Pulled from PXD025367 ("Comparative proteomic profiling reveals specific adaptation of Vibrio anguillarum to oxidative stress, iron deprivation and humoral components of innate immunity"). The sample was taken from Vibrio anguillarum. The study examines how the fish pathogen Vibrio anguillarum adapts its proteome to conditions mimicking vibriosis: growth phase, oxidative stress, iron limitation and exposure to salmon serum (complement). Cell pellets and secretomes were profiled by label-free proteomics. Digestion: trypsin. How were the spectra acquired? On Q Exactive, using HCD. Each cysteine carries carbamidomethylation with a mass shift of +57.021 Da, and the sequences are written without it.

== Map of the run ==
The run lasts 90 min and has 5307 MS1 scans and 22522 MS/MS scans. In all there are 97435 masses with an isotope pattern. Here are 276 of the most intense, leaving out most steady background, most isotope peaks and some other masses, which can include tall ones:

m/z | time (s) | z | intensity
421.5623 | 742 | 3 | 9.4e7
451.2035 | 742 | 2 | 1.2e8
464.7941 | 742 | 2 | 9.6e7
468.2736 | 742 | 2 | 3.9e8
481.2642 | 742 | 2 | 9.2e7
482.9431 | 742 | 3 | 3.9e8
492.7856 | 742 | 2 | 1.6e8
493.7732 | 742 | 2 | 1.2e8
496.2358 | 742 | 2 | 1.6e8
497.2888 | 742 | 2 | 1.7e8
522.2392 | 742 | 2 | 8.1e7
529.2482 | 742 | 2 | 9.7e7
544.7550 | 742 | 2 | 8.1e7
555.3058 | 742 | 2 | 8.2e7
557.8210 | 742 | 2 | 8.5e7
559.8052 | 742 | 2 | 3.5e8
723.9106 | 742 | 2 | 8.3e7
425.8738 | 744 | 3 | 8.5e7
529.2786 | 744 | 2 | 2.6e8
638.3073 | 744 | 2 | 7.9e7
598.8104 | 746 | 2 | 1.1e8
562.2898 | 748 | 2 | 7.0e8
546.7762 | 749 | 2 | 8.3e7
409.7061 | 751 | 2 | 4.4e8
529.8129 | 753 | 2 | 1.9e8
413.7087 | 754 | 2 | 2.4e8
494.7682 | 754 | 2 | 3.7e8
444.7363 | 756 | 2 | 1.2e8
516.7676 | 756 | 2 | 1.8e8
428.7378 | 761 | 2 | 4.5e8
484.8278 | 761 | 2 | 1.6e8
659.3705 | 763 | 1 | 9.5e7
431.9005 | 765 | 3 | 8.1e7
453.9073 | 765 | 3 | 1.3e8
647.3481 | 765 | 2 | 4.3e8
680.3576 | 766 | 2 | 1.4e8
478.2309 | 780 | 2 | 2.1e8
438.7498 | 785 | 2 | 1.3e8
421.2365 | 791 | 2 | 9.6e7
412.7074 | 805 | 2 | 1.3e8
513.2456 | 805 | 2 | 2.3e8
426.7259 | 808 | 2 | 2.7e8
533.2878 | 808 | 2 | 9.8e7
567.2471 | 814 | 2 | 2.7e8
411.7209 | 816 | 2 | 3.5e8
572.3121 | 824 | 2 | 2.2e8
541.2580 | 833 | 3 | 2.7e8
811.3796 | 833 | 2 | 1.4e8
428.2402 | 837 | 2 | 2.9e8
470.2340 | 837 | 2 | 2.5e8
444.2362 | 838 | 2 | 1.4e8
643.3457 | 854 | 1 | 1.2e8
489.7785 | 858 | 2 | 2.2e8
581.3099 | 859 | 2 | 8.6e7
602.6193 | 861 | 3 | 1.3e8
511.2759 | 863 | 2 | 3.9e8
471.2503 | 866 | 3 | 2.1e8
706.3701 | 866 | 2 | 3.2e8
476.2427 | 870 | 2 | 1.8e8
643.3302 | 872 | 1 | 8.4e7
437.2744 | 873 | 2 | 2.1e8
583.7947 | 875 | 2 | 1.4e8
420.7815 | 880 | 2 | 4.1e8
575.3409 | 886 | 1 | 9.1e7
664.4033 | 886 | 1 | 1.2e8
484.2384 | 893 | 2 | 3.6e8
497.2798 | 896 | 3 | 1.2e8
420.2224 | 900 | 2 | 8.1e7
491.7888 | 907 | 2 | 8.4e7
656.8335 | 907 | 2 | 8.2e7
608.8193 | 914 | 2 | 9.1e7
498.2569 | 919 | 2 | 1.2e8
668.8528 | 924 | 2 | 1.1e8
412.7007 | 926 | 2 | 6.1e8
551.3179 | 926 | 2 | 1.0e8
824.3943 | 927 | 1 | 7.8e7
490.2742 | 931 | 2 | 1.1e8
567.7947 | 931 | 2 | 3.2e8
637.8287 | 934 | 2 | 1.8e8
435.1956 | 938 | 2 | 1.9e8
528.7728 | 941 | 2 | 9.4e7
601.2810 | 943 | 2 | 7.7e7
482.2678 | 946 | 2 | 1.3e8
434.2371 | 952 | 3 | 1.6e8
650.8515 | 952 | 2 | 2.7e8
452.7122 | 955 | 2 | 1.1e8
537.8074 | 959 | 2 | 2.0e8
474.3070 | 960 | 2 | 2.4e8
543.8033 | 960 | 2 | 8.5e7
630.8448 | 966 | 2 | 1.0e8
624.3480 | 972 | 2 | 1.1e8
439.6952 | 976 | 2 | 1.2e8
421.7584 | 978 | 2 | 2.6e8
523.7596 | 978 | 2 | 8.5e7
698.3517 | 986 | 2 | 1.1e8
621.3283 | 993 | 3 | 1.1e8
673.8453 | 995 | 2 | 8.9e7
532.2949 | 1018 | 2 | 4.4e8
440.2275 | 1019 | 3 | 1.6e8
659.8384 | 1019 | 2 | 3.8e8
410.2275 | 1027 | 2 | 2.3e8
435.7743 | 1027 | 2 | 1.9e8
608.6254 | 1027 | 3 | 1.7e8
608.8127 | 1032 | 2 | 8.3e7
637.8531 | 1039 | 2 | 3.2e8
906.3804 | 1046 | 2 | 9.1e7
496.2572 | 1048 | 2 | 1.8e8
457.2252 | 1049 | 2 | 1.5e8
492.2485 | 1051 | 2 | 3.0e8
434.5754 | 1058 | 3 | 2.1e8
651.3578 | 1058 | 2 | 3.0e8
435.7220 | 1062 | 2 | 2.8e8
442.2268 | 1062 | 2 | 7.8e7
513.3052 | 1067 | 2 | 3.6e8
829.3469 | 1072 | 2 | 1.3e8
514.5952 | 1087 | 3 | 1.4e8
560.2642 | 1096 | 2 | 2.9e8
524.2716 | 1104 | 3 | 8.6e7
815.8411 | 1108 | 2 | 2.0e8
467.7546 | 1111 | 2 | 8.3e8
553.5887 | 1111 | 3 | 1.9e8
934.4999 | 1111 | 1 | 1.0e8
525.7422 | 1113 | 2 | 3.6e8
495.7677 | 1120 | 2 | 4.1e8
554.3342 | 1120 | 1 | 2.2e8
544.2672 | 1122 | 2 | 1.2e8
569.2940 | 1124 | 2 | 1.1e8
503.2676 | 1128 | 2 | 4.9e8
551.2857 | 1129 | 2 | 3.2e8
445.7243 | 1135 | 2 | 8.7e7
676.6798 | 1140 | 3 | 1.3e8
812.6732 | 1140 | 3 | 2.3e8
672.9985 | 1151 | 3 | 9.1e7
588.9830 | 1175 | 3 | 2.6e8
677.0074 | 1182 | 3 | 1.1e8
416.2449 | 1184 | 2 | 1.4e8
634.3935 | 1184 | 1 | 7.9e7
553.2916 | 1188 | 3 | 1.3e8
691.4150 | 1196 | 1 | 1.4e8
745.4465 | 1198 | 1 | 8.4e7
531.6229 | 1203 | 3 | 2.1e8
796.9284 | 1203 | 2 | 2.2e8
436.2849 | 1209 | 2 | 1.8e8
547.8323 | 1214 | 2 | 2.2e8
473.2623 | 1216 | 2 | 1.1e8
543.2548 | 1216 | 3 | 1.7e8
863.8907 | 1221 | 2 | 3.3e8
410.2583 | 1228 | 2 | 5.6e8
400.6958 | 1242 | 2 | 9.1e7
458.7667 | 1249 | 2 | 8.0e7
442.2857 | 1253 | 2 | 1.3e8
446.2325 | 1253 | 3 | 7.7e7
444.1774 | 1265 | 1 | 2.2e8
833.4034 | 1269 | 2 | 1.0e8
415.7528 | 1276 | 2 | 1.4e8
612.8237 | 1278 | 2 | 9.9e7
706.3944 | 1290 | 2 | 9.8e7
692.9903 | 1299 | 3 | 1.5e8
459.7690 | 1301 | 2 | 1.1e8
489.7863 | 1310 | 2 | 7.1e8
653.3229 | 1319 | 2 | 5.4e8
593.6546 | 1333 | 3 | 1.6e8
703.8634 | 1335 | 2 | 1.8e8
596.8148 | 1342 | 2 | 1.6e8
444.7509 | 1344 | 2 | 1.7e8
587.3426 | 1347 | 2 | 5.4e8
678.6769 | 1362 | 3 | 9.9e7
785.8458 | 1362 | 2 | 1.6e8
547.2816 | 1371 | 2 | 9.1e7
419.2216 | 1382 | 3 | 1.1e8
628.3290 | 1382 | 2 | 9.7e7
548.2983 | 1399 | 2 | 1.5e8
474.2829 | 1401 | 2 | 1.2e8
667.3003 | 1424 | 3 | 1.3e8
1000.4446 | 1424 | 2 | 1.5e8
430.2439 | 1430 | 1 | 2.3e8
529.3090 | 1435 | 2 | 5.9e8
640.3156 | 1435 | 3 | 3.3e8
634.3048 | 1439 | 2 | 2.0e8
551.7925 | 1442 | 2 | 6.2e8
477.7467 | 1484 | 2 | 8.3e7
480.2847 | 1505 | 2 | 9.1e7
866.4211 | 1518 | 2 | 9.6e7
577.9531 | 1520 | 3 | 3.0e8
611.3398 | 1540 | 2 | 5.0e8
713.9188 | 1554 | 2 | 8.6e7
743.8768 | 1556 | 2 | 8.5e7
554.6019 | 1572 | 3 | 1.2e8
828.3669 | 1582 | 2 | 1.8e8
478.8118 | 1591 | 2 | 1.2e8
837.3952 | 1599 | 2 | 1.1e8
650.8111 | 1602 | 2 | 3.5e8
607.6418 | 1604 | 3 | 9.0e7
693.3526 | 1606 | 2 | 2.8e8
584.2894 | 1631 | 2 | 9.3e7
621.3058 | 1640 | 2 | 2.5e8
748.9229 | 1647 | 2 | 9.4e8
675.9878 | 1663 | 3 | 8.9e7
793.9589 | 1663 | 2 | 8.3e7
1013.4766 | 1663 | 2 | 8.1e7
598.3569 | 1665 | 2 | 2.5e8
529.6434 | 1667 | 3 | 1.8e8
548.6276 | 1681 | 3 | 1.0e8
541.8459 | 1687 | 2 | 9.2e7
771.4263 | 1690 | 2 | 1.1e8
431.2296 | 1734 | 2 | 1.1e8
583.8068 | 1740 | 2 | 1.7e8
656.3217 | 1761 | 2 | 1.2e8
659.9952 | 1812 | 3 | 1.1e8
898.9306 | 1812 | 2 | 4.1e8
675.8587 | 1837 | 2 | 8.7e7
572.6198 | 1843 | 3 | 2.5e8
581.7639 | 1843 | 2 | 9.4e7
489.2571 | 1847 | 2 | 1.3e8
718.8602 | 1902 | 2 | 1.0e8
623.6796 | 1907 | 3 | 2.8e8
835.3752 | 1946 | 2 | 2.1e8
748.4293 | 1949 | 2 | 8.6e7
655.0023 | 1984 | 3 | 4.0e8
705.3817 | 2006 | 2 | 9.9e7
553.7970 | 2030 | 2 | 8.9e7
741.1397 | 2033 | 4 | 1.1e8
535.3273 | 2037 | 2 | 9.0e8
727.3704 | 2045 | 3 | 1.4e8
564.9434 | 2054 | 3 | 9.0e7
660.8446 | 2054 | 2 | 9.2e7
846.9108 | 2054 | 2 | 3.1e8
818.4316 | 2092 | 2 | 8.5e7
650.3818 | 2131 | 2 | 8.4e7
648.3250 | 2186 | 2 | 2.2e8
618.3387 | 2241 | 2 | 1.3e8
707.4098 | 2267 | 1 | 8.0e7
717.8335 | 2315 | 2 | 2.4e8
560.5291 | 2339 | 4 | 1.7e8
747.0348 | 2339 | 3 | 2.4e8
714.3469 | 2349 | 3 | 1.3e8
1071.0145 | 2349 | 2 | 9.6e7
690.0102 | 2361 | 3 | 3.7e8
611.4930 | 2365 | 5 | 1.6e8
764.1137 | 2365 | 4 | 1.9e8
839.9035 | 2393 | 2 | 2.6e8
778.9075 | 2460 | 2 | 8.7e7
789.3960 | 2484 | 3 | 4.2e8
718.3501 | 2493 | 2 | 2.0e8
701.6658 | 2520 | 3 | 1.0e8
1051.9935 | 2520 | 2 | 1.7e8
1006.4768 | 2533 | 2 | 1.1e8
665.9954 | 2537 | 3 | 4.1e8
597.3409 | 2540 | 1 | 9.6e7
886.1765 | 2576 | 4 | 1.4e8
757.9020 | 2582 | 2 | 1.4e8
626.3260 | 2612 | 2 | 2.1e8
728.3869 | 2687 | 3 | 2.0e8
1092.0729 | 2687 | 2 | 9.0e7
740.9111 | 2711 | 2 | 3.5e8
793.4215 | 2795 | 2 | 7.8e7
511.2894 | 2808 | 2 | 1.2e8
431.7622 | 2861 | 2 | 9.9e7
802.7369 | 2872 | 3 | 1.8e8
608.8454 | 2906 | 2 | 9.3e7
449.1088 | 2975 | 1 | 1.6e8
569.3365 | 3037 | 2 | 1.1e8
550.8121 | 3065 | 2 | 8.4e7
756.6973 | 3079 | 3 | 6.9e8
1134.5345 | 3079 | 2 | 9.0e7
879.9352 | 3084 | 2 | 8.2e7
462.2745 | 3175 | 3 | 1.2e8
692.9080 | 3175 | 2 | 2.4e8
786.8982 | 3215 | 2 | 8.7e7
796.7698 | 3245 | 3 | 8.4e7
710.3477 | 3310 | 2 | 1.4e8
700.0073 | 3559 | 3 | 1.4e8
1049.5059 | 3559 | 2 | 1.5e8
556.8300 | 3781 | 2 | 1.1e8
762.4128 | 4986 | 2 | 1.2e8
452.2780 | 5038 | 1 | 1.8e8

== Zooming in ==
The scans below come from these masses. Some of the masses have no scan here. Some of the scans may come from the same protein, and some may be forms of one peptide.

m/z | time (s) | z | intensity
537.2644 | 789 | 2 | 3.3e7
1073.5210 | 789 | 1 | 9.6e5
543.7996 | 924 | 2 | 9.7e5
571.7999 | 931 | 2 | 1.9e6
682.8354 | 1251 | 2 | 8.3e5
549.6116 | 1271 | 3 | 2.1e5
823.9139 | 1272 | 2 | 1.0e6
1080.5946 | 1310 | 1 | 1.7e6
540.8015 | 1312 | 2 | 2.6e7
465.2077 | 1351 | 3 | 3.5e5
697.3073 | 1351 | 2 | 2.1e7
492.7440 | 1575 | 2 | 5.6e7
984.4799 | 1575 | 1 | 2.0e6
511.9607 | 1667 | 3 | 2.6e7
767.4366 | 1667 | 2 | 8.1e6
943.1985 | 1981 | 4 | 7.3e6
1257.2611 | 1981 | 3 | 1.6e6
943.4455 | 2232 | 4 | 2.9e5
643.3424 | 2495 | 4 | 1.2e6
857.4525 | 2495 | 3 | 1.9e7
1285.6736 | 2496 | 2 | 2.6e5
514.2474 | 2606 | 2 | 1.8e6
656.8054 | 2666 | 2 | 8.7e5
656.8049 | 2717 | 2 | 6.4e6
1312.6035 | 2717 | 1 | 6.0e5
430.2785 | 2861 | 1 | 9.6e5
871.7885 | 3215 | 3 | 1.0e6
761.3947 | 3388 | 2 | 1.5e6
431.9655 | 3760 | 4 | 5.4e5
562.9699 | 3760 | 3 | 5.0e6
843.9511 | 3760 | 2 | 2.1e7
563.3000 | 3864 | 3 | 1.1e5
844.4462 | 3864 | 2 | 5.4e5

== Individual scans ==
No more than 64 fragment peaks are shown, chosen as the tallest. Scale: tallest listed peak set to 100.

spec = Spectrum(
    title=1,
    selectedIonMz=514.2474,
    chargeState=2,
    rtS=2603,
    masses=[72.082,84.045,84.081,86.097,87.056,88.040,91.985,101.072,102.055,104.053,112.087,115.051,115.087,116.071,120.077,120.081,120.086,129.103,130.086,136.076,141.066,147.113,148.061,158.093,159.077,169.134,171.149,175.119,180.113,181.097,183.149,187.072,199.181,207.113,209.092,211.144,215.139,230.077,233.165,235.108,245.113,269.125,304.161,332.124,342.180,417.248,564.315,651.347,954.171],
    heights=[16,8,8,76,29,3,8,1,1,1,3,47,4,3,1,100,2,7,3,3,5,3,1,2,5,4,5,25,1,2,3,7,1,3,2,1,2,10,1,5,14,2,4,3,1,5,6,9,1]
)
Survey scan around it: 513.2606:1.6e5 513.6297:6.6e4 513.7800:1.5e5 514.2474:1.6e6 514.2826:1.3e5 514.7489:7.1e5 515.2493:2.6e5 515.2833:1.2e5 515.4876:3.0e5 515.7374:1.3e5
Top candidate: (+43.01)-ADFSFIER (fairly high)
Protein: Aminotransferase (EAY07_14790, A0A1Y0NT16)
Peak labels:
y1 175.119
y2 304.161
y3 417.248
y4 564.315
y5 651.347
b1 115.051
b2 230.077
y1-17 158.093
a1 87.056
internal FS-28 207.113
internal FS 235.108
E-18 immonium 84.045
L/I immonium 86.097
D immonium 88.040
E immonium 102.055
R-17 immonium 112.087
F immonium 120.081

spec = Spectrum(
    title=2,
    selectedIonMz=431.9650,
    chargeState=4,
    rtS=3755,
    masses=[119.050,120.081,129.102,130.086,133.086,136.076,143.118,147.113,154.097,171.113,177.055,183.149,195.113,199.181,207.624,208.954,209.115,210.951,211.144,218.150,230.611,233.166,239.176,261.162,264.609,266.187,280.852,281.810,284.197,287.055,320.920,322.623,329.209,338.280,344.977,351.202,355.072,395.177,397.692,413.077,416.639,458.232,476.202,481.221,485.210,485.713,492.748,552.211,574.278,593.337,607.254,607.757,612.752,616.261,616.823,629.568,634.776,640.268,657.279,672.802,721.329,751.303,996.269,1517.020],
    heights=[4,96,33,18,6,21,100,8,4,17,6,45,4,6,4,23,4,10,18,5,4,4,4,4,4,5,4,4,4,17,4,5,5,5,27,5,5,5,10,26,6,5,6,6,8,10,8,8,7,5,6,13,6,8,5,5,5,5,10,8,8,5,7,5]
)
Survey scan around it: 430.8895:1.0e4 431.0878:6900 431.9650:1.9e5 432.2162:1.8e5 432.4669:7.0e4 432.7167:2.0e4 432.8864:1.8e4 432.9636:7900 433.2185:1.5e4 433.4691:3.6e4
Top candidate: unknown

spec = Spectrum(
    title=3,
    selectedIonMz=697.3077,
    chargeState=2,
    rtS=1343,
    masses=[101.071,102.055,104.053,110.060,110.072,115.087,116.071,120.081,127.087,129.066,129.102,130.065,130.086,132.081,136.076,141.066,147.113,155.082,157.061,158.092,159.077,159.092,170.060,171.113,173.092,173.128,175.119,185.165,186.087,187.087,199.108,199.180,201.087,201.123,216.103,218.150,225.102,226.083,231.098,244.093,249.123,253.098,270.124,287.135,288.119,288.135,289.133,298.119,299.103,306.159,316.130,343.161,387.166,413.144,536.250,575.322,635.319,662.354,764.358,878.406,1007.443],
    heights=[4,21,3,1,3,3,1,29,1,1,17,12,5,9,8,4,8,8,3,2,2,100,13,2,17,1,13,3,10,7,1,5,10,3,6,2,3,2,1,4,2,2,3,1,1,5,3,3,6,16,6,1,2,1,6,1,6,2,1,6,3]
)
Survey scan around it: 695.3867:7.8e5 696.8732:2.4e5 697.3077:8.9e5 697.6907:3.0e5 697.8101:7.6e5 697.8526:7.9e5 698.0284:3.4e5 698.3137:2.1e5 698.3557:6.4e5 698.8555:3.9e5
Top candidate: AEWENEVTEMR (high)
Protein: Aminotransferase (EAY07_14790, A0A1Y0NT16)
Peak labels:
y1 175.119
y2 306.159
y4 536.250
y5 635.319
y6 764.358
y7 878.406
y8 1007.443
b2 201.087
b3 387.166
y1-17 158.092
y2-17 289.133
a2 173.092
internal VT-28 173.128
internal VT 201.123
internal EN-18 226.083
internal TE 231.098
internal EN 244.093
internal EW-28 288.135
internal EW-18 298.119
internal EW 316.130
internal NEV 343.161
E immonium 102.055
M immonium 104.053
W immonium 159.092

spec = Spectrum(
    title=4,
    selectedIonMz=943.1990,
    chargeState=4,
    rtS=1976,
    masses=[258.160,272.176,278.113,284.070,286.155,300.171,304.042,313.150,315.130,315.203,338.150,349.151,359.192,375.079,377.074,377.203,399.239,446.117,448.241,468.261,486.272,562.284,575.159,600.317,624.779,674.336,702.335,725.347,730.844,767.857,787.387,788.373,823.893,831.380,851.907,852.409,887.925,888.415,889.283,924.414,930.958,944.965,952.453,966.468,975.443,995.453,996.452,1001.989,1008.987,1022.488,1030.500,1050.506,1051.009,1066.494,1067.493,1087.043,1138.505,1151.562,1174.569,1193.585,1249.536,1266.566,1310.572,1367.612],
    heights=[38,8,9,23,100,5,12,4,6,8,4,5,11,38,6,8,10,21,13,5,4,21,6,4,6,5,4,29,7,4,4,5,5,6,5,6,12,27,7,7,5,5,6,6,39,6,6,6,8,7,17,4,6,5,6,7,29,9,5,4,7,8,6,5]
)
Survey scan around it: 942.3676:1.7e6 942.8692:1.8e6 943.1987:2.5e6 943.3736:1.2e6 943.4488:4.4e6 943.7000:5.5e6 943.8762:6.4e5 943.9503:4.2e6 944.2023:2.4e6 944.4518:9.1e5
Top candidate: VWISNPTWANHHGVFNAAGLETTQYSYYNAETK (high)
Protein: Aminotransferase (EAY07_14790, A0A1Y0NT16)
Peak labels:
y3 377.203
y4 448.241
y5 562.284
y6 725.347
y7 888.415
y8 975.443
y9 1138.505
y10 1266.566
y11 1367.612
b2 286.155
b3 399.239
b4 486.272
b5 600.317
b16(2+) 930.958
b17(2+) 966.468
b18(2+) 1001.989
b19(2+) 1030.500
b20(2+) 1087.043
b21(2+) 1151.562
y3-18 359.192
y10-17 1249.536
y10-18(2+) 624.779
b4-18 468.261
a2 258.160
internal WI-28 272.176
internal YN 278.113
internal WI 300.171
internal NPT 313.150
internal NAE 315.130
internal YNA 349.151

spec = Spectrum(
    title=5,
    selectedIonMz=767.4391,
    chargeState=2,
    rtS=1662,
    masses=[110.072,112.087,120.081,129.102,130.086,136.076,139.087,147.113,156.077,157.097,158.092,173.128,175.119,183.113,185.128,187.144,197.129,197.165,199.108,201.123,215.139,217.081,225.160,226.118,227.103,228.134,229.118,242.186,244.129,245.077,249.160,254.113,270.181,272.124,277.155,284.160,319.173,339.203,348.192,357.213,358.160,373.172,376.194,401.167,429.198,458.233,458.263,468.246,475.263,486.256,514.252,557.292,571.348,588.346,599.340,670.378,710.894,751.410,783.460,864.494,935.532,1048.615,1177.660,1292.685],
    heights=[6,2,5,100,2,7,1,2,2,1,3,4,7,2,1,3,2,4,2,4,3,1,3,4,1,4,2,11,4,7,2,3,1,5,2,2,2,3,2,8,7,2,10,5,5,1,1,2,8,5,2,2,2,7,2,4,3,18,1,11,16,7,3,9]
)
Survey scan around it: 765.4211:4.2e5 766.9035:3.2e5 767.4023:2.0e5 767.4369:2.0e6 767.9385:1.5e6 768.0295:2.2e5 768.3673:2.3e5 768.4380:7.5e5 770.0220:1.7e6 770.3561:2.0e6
Top candidate: LKDELAIYIVGSGR (high)
Protein: Aminotransferase (EAY07_14790, A0A1Y0NT16)
Peak labels:
y1 175.119
y3 319.173
y4 376.194
y5 475.263
y6 588.346
y7 751.410
y8 864.494
y9 935.532
y10 1048.615
y11 1177.660
y12 1292.685
y13(2+) 710.894
b2 242.186
b3 357.213
b4 486.256
b5 599.340
b6 670.378
b7 783.460
y1-17 158.092
y5-17 458.233
b2-17 225.160
b3-18 339.203
b4-18 468.246
a4 458.263
a5 571.348
internal VG-28 129.102
internal VG 157.097
internal LA 185.128
internal DE-28 217.081
internal KD 244.129
internal DE 245.077
internal IY-28 249.160
internal IVG 270.181
internal IY 277.155
internal AIY 348.192
internal DEL 358.160
internal KDE 373.172
internal DELA 429.198
R-17 immonium 112.087
Y immonium 136.076

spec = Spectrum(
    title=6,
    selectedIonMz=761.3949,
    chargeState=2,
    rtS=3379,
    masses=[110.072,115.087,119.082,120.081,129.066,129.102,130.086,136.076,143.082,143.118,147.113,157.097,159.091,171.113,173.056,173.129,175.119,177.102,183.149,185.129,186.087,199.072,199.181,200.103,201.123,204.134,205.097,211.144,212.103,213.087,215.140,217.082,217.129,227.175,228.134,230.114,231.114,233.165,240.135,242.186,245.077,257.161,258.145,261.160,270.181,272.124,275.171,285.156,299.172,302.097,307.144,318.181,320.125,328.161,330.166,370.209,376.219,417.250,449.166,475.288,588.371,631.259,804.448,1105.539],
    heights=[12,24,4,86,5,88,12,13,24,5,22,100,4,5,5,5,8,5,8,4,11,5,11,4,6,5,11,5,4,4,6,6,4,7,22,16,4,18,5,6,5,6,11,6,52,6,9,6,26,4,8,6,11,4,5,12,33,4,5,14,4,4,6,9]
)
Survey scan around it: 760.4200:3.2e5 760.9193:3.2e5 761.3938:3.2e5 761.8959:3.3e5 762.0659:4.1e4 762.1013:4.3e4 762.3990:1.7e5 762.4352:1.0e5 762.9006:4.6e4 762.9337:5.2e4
Top candidate: (+43.01)-LLFGDESEIVTQK (fairly high)
Protein: Aminotransferase (EAY07_14790, A0A1Y0NT16)
Peak labels:
y1 147.113
y2 275.171
y3 376.219
y4 475.288
y5 588.371
y7 804.448
y10 1105.539
b1 157.097
b2 270.181
b3 417.250
y1-17 130.086
y2-18 257.161
y2-17 258.145
a1 129.102
a2 242.186
internal GD 173.056
internal VT-28 173.129
internal FG-28 177.102
internal ES-18 199.072
internal VT 201.123
internal FG 205.097
internal TQ-18 212.103
internal ES 217.082
internal TQ 230.114
internal LF-28 233.165
internal DE 245.077
internal LF 261.160
internal GDE 302.097
internal LFG 318.181
internal FGD 320.125
internal SEI 330.166
internal FGDE 449.166
F immonium 120.081

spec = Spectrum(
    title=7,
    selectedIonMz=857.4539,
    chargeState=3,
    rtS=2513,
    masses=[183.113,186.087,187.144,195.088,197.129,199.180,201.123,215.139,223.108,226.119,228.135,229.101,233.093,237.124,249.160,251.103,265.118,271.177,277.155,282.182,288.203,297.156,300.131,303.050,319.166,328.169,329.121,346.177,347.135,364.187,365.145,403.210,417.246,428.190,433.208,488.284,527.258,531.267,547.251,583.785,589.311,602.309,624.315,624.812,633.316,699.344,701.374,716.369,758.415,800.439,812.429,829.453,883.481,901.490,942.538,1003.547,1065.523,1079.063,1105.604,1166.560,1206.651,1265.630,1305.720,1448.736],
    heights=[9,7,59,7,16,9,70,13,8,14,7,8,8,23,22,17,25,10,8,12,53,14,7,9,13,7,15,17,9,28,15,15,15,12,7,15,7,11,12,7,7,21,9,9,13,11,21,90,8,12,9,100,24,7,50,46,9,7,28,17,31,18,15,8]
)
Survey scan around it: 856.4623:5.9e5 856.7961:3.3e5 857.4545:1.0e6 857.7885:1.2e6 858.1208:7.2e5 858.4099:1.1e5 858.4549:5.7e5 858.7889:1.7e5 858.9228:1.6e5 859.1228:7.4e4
Top candidate: SIYSNPPAHGAAVVTYILNNAELR (high)
Protein: Aminotransferase (EAY07_14790, A0A1Y0NT16)
Peak labels:
y2 288.203
y3 417.246
y4 488.284
y6 716.369
y7 829.453
y8 942.538
y9 1105.604
y10 1206.651
y11 1305.720
y19(2+) 1003.547
b2 201.123
b3 364.187
b12 1166.560
b12(2+) 583.785
b13 1265.630
b13(2+) 633.316
y2-17 271.177
y6-17 699.344
y7-17 812.429
b2-18 183.113
b3-18 346.177
b4-18 433.208
b5-18 547.251
b13-18(2+) 624.315
internal NA 186.087
internal HG 195.088
internal YS-28 223.108
internal LN 228.135
internal YS-18 233.093
internal TY-28 237.124
internal IY-28 249.160
internal YS 251.103
internal TY 265.118
internal IY 277.155
internal NNA 300.131
internal YSN-18 347.135
internal YSN 365.145
internal PPAH 403.210
internal PPAHGA 531.267
b13-18(2+) M+1 624.812

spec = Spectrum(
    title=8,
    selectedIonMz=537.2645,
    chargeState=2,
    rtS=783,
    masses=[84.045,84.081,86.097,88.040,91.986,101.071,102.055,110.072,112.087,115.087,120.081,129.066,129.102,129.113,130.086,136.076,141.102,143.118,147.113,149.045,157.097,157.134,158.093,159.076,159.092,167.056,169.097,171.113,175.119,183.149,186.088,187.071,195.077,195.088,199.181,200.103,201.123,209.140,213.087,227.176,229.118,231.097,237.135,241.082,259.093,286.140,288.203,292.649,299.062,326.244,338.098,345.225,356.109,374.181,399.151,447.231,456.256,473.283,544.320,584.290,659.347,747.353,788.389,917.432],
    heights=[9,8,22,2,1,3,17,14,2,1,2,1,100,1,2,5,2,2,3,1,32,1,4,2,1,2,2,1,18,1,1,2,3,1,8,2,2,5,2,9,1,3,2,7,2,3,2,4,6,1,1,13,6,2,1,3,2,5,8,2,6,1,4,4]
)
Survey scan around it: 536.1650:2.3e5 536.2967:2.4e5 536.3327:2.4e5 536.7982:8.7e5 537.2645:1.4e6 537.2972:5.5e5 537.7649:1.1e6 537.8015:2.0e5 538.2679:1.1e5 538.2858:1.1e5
Top candidate: GVEEDAQGLR (high)
Protein: Aminotransferase (EAY07_14790, A0A1Y0NT16)
Peak labels:
y1 175.119
y2 288.203
y3 345.225
y4 473.283
y5 544.320
y6 659.347
y7 788.389
y8 917.432
b2 157.097
b3 286.140
y1-17 158.093
y4-17 456.256
a2 129.102
internal GL-28 143.118
internal DA-28 159.076
internal GL 171.113
internal QG 186.088
internal DA 187.071
internal AQ 200.103
internal VE-28 201.123
internal VE 229.118
internal EE-28 231.097
internal EE-18 241.082
internal EE 259.093
E-18 immonium 84.045
L/I immonium 86.097
D immonium 88.040
Q immonium 101.071
E immonium 102.055
R-17 immonium 112.087
R immonium 129.113

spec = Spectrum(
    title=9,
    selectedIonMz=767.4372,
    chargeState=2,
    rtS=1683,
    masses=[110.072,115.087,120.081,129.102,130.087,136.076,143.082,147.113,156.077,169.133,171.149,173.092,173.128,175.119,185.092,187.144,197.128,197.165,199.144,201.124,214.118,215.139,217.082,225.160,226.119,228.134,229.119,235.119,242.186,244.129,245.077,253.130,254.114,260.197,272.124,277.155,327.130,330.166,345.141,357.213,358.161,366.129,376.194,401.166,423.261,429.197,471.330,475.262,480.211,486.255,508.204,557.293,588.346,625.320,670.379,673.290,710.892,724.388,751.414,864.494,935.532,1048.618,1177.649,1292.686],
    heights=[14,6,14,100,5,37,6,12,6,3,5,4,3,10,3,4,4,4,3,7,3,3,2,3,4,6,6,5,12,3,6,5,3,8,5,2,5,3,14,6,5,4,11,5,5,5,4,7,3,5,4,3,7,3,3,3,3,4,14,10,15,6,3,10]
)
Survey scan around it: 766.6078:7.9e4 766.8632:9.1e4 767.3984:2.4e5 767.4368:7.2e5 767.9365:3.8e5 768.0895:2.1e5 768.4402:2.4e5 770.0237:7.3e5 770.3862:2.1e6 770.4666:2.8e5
The same precursor as scan 5 and at about the same time. The peaks in common include that scan's y6, y7, y8, y9, y10, y11, y12 and y13(2+).
Top candidate: LKDELAIYIVGSGR (high)
Protein: Aminotransferase (EAY07_14790, A0A1Y0NT16)
Peak labels:
y1 175.119
y4 376.194
y5 475.262
y6 588.346
y7 751.414
y8 864.494
y9 935.532
y10 1048.618
y11 1177.649
y12 1292.686
y13(2+) 710.892
b2 242.186
b3 357.213
b4 486.255
b6 670.379
b2-17 225.160
internal VGS-18 226.119
internal VGS 244.129
internal DEL 358.161
internal DELA 429.197
Y immonium 136.076

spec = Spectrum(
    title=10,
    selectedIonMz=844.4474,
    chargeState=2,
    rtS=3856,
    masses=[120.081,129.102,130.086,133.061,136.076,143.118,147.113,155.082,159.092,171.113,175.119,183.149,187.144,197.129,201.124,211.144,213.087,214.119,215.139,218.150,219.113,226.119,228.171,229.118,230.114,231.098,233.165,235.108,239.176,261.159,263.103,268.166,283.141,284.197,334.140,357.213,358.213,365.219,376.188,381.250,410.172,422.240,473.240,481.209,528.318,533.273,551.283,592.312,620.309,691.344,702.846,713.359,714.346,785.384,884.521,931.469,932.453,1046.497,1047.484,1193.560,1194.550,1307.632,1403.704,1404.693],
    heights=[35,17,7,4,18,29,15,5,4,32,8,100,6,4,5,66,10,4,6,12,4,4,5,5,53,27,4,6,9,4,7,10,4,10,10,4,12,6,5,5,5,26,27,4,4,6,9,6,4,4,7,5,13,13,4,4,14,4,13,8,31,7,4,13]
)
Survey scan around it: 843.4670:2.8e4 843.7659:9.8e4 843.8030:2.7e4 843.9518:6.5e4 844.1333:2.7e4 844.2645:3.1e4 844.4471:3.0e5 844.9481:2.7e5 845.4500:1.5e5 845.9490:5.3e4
Top candidate: GLLPLFDFAYQ(+0.98)GFAK (fairly high)
Protein: Aminotransferase (EAY07_14790, A0A1Y0NT16)
Peak labels:
y1 147.113
y2 218.150
y3 365.219
y4 422.240
y5 551.283
y6 714.346
y7 785.384
y8 932.453
y9 1047.484
y10 1194.550
y11 1307.632
y12 1404.693
y12(2+) 702.846
b2 171.113
b3 284.197
b4 381.250
y1-18 129.102
y1-17 130.086
y2-17 201.124
a2 143.118
internal DFA 334.140
internal PLF 358.213
internal LFD 376.188
internal FDF 410.172
internal PLFD 473.240
internal FDFA 481.209
internal PLFDF 620.309
internal PLFDFA 691.344
F immonium 120.081
Y immonium 136.076

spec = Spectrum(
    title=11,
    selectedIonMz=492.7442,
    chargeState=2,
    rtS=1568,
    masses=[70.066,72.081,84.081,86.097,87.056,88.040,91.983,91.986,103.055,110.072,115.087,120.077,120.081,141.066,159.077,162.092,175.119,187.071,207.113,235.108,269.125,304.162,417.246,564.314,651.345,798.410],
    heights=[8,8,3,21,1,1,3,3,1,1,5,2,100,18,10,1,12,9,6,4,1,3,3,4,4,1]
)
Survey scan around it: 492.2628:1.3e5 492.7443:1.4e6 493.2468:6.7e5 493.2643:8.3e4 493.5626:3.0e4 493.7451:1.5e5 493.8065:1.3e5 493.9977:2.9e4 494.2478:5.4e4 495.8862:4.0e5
Relative to scan 1, the neutral mass is about 43.01 Da lighter. Recurring here: scan 1's y1, y2, y3, y4 and y5. Shifted by that mass: that scan's b2 to 187.071.
Top candidate: ADFSFIER (high)
Protein: Aminotransferase (EAY07_14790, A0A1Y0NT16)
Peak labels:
y1 175.119
y2 304.162
y3 417.246
y4 564.314
y5 651.345
y6 798.410
b2 187.071
a2 159.077
internal FS-28 207.113
internal FS 235.108
L/I immonium 86.097
D immonium 88.040
F immonium 120.081

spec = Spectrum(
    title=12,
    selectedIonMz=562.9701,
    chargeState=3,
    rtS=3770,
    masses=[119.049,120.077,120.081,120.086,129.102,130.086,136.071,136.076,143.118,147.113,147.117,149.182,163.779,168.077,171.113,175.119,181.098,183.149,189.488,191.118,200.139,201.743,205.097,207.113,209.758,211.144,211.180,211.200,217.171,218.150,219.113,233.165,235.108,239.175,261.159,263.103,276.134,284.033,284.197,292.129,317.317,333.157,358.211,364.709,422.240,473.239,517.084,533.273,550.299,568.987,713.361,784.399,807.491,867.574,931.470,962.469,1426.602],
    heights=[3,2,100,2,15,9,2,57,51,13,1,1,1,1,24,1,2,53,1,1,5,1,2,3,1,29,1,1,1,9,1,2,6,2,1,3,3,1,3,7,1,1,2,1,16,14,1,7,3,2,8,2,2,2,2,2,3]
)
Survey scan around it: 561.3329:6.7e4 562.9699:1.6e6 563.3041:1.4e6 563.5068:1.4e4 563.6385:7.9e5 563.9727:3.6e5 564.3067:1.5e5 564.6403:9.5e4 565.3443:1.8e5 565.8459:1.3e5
Against scan 10, the neutral mass is about 0.99 Da lighter. Recurring here: scan 10's b2, b3, y1, y2 and y4. Moved by the same mass: scan 10's y5 to 550.299, y6 to 713.361, y7 to 784.399, y8 to 931.470.
Top candidate: GLLPLFDFAYQGFAK (high)
Protein: Aminotransferase (EAY07_14790, A0A1Y0NT16)
Peak labels:
y1 147.113
y2 218.150
y4 422.240
y5 550.299
y6 713.361
y7 784.399
y8 931.470
b2 171.113
b3 284.197
y1-18 129.102
y1-17 130.086
y2-18 200.139
y5-17 533.273
a2 143.118
internal LP-28 183.149
internal FA-28 191.118
internal GF 205.097
internal AY-28 207.113
internal LP 211.144
internal FA 219.113
internal LF-28 233.165
internal AY 235.108
internal LF 261.159
internal FD 263.103
internal GFA 276.134
internal YQ 292.129
internal QGF 333.157
internal PLF 358.211
internal PLFD 473.239
F immonium 120.081
Y immonium 136.076

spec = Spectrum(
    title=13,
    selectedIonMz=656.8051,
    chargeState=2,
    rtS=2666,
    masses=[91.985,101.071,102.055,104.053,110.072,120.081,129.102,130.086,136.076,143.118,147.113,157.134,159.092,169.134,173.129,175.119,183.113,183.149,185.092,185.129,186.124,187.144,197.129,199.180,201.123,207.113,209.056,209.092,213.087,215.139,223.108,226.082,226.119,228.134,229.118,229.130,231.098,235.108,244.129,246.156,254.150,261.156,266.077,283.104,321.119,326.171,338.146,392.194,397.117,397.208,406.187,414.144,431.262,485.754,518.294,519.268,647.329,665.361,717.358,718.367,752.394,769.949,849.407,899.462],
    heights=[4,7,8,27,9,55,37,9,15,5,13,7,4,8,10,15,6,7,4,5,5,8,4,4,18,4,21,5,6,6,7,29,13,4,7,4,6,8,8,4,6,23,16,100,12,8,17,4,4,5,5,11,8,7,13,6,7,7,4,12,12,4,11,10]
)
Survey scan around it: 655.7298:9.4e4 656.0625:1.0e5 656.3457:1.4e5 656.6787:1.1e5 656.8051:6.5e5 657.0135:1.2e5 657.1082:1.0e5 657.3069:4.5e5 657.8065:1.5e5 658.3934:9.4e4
Top candidate: (-17.03)-QNGMFSFSGLNK (high)
Protein: Aminotransferase (EAY07_14790, A0A1Y0NT16)
Peak labels:
y1 147.113
y2 261.156
y4 431.262
y5 518.294
y6 665.361
y7 752.394
y8 899.462
b2 226.082
b3 283.104
b4 414.144
y1-18 129.102
y1-17 130.086
y2-17 244.129
b2-17 209.056
b3-17 266.077
b4-17 397.117
internal FS-28 207.113
internal LN 228.134
internal FS 235.108
Q immonium 101.071
M immonium 104.053
F immonium 120.081

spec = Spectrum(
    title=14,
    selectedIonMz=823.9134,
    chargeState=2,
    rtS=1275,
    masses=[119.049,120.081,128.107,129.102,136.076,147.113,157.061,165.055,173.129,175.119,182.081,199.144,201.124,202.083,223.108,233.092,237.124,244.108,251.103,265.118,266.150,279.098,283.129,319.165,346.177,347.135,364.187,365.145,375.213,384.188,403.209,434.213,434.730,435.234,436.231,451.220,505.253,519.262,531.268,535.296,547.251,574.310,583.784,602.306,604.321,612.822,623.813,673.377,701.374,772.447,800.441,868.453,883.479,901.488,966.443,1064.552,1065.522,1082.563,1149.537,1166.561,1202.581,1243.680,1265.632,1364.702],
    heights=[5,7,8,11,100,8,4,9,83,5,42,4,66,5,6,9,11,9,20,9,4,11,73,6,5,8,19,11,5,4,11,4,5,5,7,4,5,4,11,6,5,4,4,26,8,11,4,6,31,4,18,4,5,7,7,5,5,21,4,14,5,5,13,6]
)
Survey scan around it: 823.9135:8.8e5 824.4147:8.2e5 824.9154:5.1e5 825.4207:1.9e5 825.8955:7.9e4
Compared with scan 7, the neutral mass is about 923.53 Da lighter. The peaks in common include scan 7's b2, b3, b12, b12(2+) and b13. Moved by the same mass: scan 7's y9 to 182.081 (y1 here), y10 to 283.129 (y2 here).
Top candidate: SIYSNPPAHGAAVVTY (high)
Protein: Aminotransferase (EAY07_14790, A0A1Y0NT16)
Peak labels:
y1 182.081
y2 283.129
y11 1082.563
b2 201.124
b3 364.187
b4 451.220
b12 1166.561
b12(2+) 583.784
b13 1265.632
b14 1364.702
y2-18 265.118
y11-18 1064.552
b3-18 346.177
b5-18 547.251
b12-17 1149.537
a2 173.129
internal VV 199.144
internal SN 202.083
internal YS-28 223.108
internal YS-18 233.092
internal YS 251.103
internal PPA 266.150
internal YSN-18 347.135
internal YSN 365.145
internal PPAH 403.209
internal PAHGA 434.213
internal PAHGAA 505.253
internal PPAHGA 531.268
Y immonium 136.076

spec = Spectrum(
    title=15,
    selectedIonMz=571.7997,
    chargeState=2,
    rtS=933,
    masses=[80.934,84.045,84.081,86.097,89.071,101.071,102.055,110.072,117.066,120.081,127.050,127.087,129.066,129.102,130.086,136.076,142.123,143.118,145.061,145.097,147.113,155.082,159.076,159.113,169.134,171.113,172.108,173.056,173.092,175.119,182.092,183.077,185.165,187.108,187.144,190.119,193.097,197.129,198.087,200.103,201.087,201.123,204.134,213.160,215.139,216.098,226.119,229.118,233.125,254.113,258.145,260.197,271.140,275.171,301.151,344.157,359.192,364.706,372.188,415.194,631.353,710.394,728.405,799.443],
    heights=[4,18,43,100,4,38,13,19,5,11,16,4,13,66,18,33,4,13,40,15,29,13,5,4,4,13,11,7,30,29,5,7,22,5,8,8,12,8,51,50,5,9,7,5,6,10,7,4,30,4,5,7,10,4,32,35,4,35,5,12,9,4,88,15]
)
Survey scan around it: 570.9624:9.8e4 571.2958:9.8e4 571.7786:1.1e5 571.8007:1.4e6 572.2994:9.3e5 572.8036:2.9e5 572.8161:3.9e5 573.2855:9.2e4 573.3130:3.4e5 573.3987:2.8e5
Top candidate: (+43.01)-TAQAPGGTGALR (fairly high)
Protein: Aminotransferase (EAY07_14790, A0A1Y0NT16)
Peak labels:
y1 175.119
y7 631.353
y8 728.405
y8(2+) 364.706
y9 799.443
b1 145.061
b2 216.098
b3 344.157
b4 415.194
y8-18 710.394
b2-18 198.087
a1 117.066
internal APG 226.119
internal AQA 271.140
Q-17 immonium 84.045
L/I immonium 86.097
Q immonium 101.071

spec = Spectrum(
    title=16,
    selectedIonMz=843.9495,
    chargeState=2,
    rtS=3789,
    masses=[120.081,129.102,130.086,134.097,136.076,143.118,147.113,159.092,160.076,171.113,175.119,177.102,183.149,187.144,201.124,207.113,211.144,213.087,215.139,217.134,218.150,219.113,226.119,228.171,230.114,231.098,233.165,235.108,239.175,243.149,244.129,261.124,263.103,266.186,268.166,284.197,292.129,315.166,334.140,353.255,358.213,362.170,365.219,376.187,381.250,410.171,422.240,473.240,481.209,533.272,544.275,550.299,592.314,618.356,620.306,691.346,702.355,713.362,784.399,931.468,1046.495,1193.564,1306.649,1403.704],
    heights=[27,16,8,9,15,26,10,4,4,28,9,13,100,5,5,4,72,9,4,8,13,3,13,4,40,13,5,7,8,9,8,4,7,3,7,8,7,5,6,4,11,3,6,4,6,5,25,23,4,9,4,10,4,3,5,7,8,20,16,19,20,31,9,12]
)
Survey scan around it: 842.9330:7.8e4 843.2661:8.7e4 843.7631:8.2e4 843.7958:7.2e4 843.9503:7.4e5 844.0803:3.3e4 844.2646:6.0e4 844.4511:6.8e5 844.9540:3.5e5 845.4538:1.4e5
Same neutral mass as scan 12, in a different charge state and at about the same time. Recurring here: scan 12's b3, y1, y2, y4, y5, y6, y7 and y8.
Top candidate: GLLPLFDFAYQGFAK (high)
Protein: Aminotransferase (EAY07_14790, A0A1Y0NT16)
Peak labels:
y1 147.113
y2 218.150
y3 365.219
y4 422.240
y5 550.299
y6 713.362
y7 784.399
y8 931.468
y9 1046.495
y10 1193.564
y11 1306.649
y12 1403.704
y12(2+) 702.355
b2 171.113
b3 284.197
b4 381.250
y1-18 129.102
y1-17 130.086
y2-17 201.124
y5-17 533.272
b3-18 266.186
a2 143.118
a4 353.255
internal LP-28 183.149
internal AY-28 207.113
internal LP 211.144
internal FA 219.113
internal AY 235.108
internal FD 263.103
internal YQ 292.129
internal DFA 334.140
internal PLF 358.213
internal LFD 376.187
internal FDF 410.171
internal PLFD 473.240
internal FDFA 481.209
internal PLFDF 620.306
internal PLFDFA 691.346
F immonium 120.081
Y immonium 136.076

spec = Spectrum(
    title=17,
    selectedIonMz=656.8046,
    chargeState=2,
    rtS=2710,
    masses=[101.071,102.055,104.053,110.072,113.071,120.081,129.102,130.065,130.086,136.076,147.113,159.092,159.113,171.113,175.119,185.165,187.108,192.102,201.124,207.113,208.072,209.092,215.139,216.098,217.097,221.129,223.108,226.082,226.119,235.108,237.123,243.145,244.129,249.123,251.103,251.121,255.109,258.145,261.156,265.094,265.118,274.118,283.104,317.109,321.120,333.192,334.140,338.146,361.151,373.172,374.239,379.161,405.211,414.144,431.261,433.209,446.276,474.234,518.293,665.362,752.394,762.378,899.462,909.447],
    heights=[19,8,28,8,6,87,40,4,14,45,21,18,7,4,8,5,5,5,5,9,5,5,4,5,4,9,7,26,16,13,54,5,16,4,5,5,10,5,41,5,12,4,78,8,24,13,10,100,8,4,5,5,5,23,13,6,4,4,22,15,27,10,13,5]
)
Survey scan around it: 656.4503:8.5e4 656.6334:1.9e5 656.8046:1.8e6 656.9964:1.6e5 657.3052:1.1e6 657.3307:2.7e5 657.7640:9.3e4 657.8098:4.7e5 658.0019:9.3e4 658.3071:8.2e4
The same precursor as scan 13. Shared peaks include scan 13's b4, y1, y2, y4, y5, y6, y7 and y8.
Top candidate: (-17.03)-QNGMFSFSGLNK (high)
Protein: Aminotransferase (EAY07_14790, A0A1Y0NT16)
Peak labels:
y1 147.113
y2 261.156
y3 374.239
y4 431.261
y5 518.293
y6 665.362
y7 752.394
y8 899.462
b2 226.082
b3 283.104
b4 414.144
y1-18 129.102
y1-17 130.086
y2-18 243.145
y2-17 244.129
b2-18 208.072
b3-18 265.094
a3 255.109
internal GL 171.113
internal FS-28 207.113
internal FS-18 217.097
internal FS 235.108
internal SGL 258.145
internal SFSG 379.161
internal FSGL 405.211
Q immonium 101.071
M immonium 104.053
F immonium 120.081

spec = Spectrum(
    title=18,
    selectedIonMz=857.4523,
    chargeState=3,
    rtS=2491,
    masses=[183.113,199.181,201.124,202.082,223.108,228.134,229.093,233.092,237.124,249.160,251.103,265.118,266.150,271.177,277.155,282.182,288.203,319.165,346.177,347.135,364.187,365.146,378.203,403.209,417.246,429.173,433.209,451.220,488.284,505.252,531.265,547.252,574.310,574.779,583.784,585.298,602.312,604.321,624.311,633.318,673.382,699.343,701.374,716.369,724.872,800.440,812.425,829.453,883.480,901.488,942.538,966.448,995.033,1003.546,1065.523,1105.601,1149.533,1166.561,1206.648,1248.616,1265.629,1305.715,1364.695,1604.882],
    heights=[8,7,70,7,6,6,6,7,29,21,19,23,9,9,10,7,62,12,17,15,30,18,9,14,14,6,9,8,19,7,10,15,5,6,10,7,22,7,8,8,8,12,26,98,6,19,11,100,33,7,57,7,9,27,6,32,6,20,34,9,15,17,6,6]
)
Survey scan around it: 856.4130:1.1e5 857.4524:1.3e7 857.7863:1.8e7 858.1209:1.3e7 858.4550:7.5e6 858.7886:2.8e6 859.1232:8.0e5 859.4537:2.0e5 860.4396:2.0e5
The same precursor as scan 7 and at about the same time. Shared peaks include that scan's y4, y6, y7, y8, y9, y10, y11 and y19(2+).
Top candidate: SIYSNPPAHGAAVVTYILNNAELR (high)
Protein: Aminotransferase (EAY07_14790, A0A1Y0NT16)
Peak labels:
y2 288.203
y3 417.246
y4 488.284
y6 716.369
y7 829.453
y8 942.538
y9 1105.601
y10 1206.648
y11 1305.715
y19(2+) 1003.546
b2 201.124
b3 364.187
b4 451.220
b12 1166.561
b12(2+) 583.784
b13 1265.629
b13(2+) 633.318
b14 1364.695
y2-17 271.177
y5-17 585.298
y6-17 699.343
y7-17 812.425
y19-17(2+) 995.033
b2-18 183.113
b3-18 346.177
b4-18 433.209
b5-18 547.252
b12-17 1149.533
b12-18(2+) 574.779
b13-18(2+) 624.311
internal SN 202.082
internal YS-28 223.108
internal LN 228.134
internal NN 229.093
internal YS-18 233.092
internal TY-28 237.124
internal IY-28 249.160
internal YS 251.103
internal TY 265.118
internal PPA 266.150
internal IY 277.155
internal YSN-18 347.135
internal YSN 365.146
internal TYI 378.203
internal PPAH 403.209
internal NNAE 429.173
internal PAHGAA 505.252
internal PPAHGA 531.265

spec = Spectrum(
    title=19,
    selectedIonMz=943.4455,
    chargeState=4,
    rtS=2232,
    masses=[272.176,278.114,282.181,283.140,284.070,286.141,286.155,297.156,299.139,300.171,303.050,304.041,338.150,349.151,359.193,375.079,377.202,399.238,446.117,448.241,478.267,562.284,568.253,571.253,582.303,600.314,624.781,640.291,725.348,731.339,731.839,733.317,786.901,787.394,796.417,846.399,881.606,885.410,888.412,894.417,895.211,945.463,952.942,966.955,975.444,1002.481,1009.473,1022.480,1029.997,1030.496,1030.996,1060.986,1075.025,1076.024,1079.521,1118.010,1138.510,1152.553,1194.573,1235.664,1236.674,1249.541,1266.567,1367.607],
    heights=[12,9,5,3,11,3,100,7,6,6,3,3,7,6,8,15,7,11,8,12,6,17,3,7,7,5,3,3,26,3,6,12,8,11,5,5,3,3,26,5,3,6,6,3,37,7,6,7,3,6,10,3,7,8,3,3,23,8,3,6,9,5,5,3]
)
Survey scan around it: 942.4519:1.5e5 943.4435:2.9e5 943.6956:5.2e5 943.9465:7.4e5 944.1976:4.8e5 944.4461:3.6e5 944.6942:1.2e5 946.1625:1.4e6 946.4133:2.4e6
Top candidate: VWISNPTWANHHGVFN(+0.98)AAGLETTQYSYYNAETK (low); or VWISNPTWAN(+0.98)HHGVFNAAGLETTQYSYYNAETK (very low)
Protein: Aminotransferase (EAY07_14790, A0A1Y0NT16), if the peptide is right
Peak labels under the best match:
y3 377.202
y4 448.241
y5 562.284
y6 725.348
y7 888.412
y8 975.444
y9 1138.510
y10 1266.567
y11 1367.607
b2 286.155
b3 399.238
b5 600.314
b17(2+) 966.955
b18(2+) 1002.481
b19(2+) 1030.996
y3-18 359.193
y10-17 1249.541
y10-18(2+) 624.781
b5-18 582.303
b10-17 1152.553
b19-17(2+) 1022.480
internal WI-28 272.176
internal YN 278.114
internal WI 300.171
internal YNA 349.151

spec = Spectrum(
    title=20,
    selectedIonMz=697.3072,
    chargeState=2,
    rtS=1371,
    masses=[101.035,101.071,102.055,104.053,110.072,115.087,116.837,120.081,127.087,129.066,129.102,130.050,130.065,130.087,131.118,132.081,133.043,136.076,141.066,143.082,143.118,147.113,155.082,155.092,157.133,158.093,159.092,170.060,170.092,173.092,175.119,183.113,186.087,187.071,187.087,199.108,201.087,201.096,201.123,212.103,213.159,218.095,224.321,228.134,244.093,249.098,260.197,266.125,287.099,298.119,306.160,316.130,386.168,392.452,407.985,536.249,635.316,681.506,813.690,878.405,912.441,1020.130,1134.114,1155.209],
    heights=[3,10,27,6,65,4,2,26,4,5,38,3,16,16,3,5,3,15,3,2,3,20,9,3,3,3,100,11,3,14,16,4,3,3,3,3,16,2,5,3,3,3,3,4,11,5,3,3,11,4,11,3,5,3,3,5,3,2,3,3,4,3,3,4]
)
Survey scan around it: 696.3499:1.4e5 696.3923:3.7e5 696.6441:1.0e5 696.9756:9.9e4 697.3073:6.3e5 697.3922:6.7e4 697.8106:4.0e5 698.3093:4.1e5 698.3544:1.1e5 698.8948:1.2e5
Same precursor as scan 3 and at about the same time. The peaks in common include that scan's b2, y1, y2, y4, y5 and y7.
Top candidate: AEWENEVTEMR (high)
Protein: Aminotransferase (EAY07_14790, A0A1Y0NT16)
Peak labels:
y1 175.119
y2 306.160
y4 536.249
y5 635.316
y7 878.405
b2 201.087
y1-17 158.093
a2 173.092
E immonium 102.055
M immonium 104.053
W immonium 159.092

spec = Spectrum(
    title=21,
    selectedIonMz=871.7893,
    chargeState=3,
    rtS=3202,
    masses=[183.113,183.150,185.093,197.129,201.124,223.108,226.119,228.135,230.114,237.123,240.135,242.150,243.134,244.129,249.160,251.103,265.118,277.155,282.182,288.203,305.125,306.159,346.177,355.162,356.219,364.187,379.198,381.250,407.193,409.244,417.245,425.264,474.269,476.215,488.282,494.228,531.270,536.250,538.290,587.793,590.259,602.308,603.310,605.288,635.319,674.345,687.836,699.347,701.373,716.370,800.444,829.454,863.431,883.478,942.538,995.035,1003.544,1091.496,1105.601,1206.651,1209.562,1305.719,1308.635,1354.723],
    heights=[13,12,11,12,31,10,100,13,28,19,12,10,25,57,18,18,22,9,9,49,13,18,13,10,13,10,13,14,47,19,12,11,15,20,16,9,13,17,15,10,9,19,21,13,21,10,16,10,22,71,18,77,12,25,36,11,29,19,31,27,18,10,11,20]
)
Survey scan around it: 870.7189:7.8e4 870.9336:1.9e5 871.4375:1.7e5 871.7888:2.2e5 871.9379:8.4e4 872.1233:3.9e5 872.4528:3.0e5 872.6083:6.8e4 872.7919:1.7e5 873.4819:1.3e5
Compared with scan 7, the neutral mass is about 43.01 Da heavier. Shared peaks include that scan's y4, y6, y7, y8, y9, y10, y11 and y19(2+). Moved by the same mass, divided by the ion's charge: scan 7's b2 to 244.129, b3 to 407.193, b12 to 1209.562, b12(2+) to 605.288, b13 to 1308.635.
Top candidate: (+43.01)-SIYSNPPAHGAAVVTYILNNAELR (fairly high)
Protein: Aminotransferase (EAY07_14790, A0A1Y0NT16)
Peak labels:
y2 288.203
y3 417.245
y4 488.282
y6 716.370
y7 829.454
y8 942.538
y9 1105.601
y10 1206.651
y11 1305.719
y19(2+) 1003.544
b2 244.129
b3 407.193
b4 494.228
b12 1209.562
b12(2+) 605.288
b13 1308.635
y6-17 699.347
y19-17(2+) 995.035
b2-18 226.119
b4-18 476.215
b5-18 590.259
a3 379.198
internal VT-18 183.113
internal VT 201.124
internal YS-28 223.108
internal LN 228.135
internal TY-28 237.123
internal AAV 242.150
internal EL 243.134
internal IY-28 249.160
internal YS 251.103
internal TY 265.118
internal IY 277.155
internal IYS-18 346.177
internal IYS 364.187
internal PPAHGA 531.270

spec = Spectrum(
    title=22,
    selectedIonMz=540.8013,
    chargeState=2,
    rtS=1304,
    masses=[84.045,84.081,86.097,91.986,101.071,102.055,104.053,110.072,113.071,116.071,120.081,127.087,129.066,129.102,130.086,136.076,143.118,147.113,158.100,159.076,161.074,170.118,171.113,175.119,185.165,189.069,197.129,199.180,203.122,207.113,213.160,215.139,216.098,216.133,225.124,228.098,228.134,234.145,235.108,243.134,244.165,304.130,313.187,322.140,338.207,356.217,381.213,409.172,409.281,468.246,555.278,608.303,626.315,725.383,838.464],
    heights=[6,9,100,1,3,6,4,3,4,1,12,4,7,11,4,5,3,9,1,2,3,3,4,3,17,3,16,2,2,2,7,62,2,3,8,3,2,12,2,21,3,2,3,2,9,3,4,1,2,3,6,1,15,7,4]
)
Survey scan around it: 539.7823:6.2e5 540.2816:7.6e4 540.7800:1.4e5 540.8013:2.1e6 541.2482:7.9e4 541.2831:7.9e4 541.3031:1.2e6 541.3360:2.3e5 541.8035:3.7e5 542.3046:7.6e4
Top candidate: EILVASSFSK (high)
Protein: Aminotransferase (EAY07_14790, A0A1Y0NT16)
Peak labels:
y1 147.113
y2 234.145
y3 381.213
y4 468.246
y5 555.278
y6 626.315
y7 725.383
y8 838.464
b2 243.134
b3 356.217
y1-18 129.102
y1-17 130.086
y2-18 216.133
y6-18 608.303
b2-18 225.124
b3-18 338.207
a1 102.055
a2 215.139
internal VA-28 143.118
internal AS 159.076
internal VA 171.113
internal LV-28 185.165
internal SF-28 207.113
internal LV 213.160
internal SF 235.108
internal SSF-18 304.130
internal SSF 322.140
internal SSFS 409.172
E-18 immonium 84.045
K-17 immonium 84.081
L/I immonium 86.097
F immonium 120.081

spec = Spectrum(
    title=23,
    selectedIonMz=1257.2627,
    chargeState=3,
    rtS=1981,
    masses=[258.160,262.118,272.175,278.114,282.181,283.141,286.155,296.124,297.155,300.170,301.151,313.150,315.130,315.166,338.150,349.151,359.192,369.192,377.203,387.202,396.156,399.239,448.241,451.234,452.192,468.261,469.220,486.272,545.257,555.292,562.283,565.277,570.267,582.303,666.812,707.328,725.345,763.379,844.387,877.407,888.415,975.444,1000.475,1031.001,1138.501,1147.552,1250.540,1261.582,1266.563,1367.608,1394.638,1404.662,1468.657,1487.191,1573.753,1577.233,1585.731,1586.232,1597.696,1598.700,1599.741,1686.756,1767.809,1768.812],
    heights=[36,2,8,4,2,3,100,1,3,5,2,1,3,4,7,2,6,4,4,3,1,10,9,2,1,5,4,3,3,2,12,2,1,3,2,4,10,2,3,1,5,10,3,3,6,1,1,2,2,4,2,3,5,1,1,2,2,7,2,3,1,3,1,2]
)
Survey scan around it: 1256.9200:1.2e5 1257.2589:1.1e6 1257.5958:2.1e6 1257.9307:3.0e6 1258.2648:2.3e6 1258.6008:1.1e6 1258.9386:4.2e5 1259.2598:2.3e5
The same neutral mass as scan 4, at another charge and at about the same time. The peaks in common include that scan's y4, y5, y6, y7, y8, y9, y10 and y11.
Top candidate: VWISNPTWANHHGVFNAAGLETTQYSYYNAETK (high)
Protein: Aminotransferase (EAY07_14790, A0A1Y0NT16)
Peak labels:
y3 377.203
y4 448.241
y5 562.283
y6 725.345
y7 888.415
y8 975.444
y9 1138.501
y10 1266.563
y11 1367.608
y12 1468.657
y13 1597.696
y15 1767.809
y28(2+) 1585.731
b2 286.155
b3 399.239
b4 486.272
y3-18 359.192
y5-17 545.257
y28-17(2+) 1577.233
b4-18 468.261
b5-18 582.303
a2 258.160
internal FN 262.118
internal WI-28 272.175
internal YN 278.114
internal ISN-18 297.155
internal WI 300.170
internal NPT 313.150
internal NAE 315.130
internal ISN 315.166
internal YNA 349.151
internal WIS-18 369.192
internal WIS 387.202
internal PTWAN 570.267
internal PTWANH 707.328
y28(2+) M+1 1586.232
y13 M+1 1598.700
y15 M+1 1768.812

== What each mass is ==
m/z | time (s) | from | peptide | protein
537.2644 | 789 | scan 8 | GVEEDAQGLR | Aminotransferase (A0A1Y0NT16)
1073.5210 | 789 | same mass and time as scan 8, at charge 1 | GVEEDAQGLR | Aminotransferase (A0A1Y0NT16)
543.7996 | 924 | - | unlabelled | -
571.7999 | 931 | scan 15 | (+43.01)-TAQAPGGTGALR | Aminotransferase (A0A1Y0NT16)
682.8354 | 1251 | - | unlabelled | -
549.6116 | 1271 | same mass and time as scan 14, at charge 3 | SIYSNPPAHGAAVVTY | Aminotransferase (A0A1Y0NT16)
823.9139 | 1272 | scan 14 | SIYSNPPAHGAAVVTY | Aminotransferase (A0A1Y0NT16)
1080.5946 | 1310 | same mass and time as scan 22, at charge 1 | EILVASSFSK | Aminotransferase (A0A1Y0NT16)
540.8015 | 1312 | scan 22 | EILVASSFSK | Aminotransferase (A0A1Y0NT16)
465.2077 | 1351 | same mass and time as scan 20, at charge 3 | AEWENEVTEMR | Aminotransferase (A0A1Y0NT16)
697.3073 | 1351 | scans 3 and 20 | AEWENEVTEMR | Aminotransferase (A0A1Y0NT16)
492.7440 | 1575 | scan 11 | ADFSFIER | Aminotransferase (A0A1Y0NT16)
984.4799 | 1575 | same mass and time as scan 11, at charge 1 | ADFSFIER | Aminotransferase (A0A1Y0NT16)
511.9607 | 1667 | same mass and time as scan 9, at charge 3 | LKDELAIYIVGSGR | Aminotransferase (A0A1Y0NT16)
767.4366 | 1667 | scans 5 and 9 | LKDELAIYIVGSGR | Aminotransferase (A0A1Y0NT16)
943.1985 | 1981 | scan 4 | VWISNPTWANHHGVFNAAGLETTQYSYYNAETK | Aminotransferase (A0A1Y0NT16)
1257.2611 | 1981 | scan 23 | VWISNPTWANHHGVFNAAGLETTQYSYYNAETK | Aminotransferase (A0A1Y0NT16)
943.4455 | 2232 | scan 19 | VWISNPTWANHHGVFN(+0.98)AAGLETTQYSYYNAETK (only a guess) | Aminotransferase (A0A1Y0NT16), if the peptide is right
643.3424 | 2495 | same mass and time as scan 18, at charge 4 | SIYSNPPAHGAAVVTYILNNAELR | Aminotransferase (A0A1Y0NT16)
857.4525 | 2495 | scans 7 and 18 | SIYSNPPAHGAAVVTYILNNAELR | Aminotransferase (A0A1Y0NT16)
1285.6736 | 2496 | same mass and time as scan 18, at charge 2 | SIYSNPPAHGAAVVTYILNNAELR | Aminotransferase (A0A1Y0NT16)
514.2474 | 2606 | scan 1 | (+43.01)-ADFSFIER | Aminotransferase (A0A1Y0NT16)
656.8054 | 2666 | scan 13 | (-17.03)-QNGMFSFSGLNK | Aminotransferase (A0A1Y0NT16)
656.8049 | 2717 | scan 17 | (-17.03)-QNGMFSFSGLNK | Aminotransferase (A0A1Y0NT16)
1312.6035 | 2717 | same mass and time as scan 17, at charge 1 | (-17.03)-QNGMFSFSGLNK | Aminotransferase (A0A1Y0NT16)
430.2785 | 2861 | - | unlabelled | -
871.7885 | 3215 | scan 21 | (+43.01)-SIYSNPPAHGAAVVTYILNNAELR | Aminotransferase (A0A1Y0NT16)
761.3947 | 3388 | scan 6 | (+43.01)-LLFGDESEIVTQK | Aminotransferase (A0A1Y0NT16)
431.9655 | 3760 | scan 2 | unlabelled | -
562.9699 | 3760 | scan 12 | GLLPLFDFAYQGFAK | Aminotransferase (A0A1Y0NT16)
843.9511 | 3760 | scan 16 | GLLPLFDFAYQGFAK | Aminotransferase (A0A1Y0NT16)
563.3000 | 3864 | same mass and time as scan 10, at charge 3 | GLLPLFDFAYQ(+0.98)GFAK | Aminotransferase (A0A1Y0NT16)
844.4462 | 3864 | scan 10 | GLLPLFDFAYQ(+0.98)GFAK | Aminotransferase (A0A1Y0NT16)

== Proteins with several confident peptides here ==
- Scans 1, 3, 4, 5, 6, 7, 8, 9, 10, 11, 12, 13, 14, 15, 16, 17, 18, 20, 21, 22 and 23: 12 peptides of Aminotransferase (EAY07_14790, A0A1Y0NT16). These scans cover residues 81-93, 97-108, 123-155, 205-229, 237-246, 281-315, 336-355 and 361-374 of its 396 residues. Scan 19 may belong here too.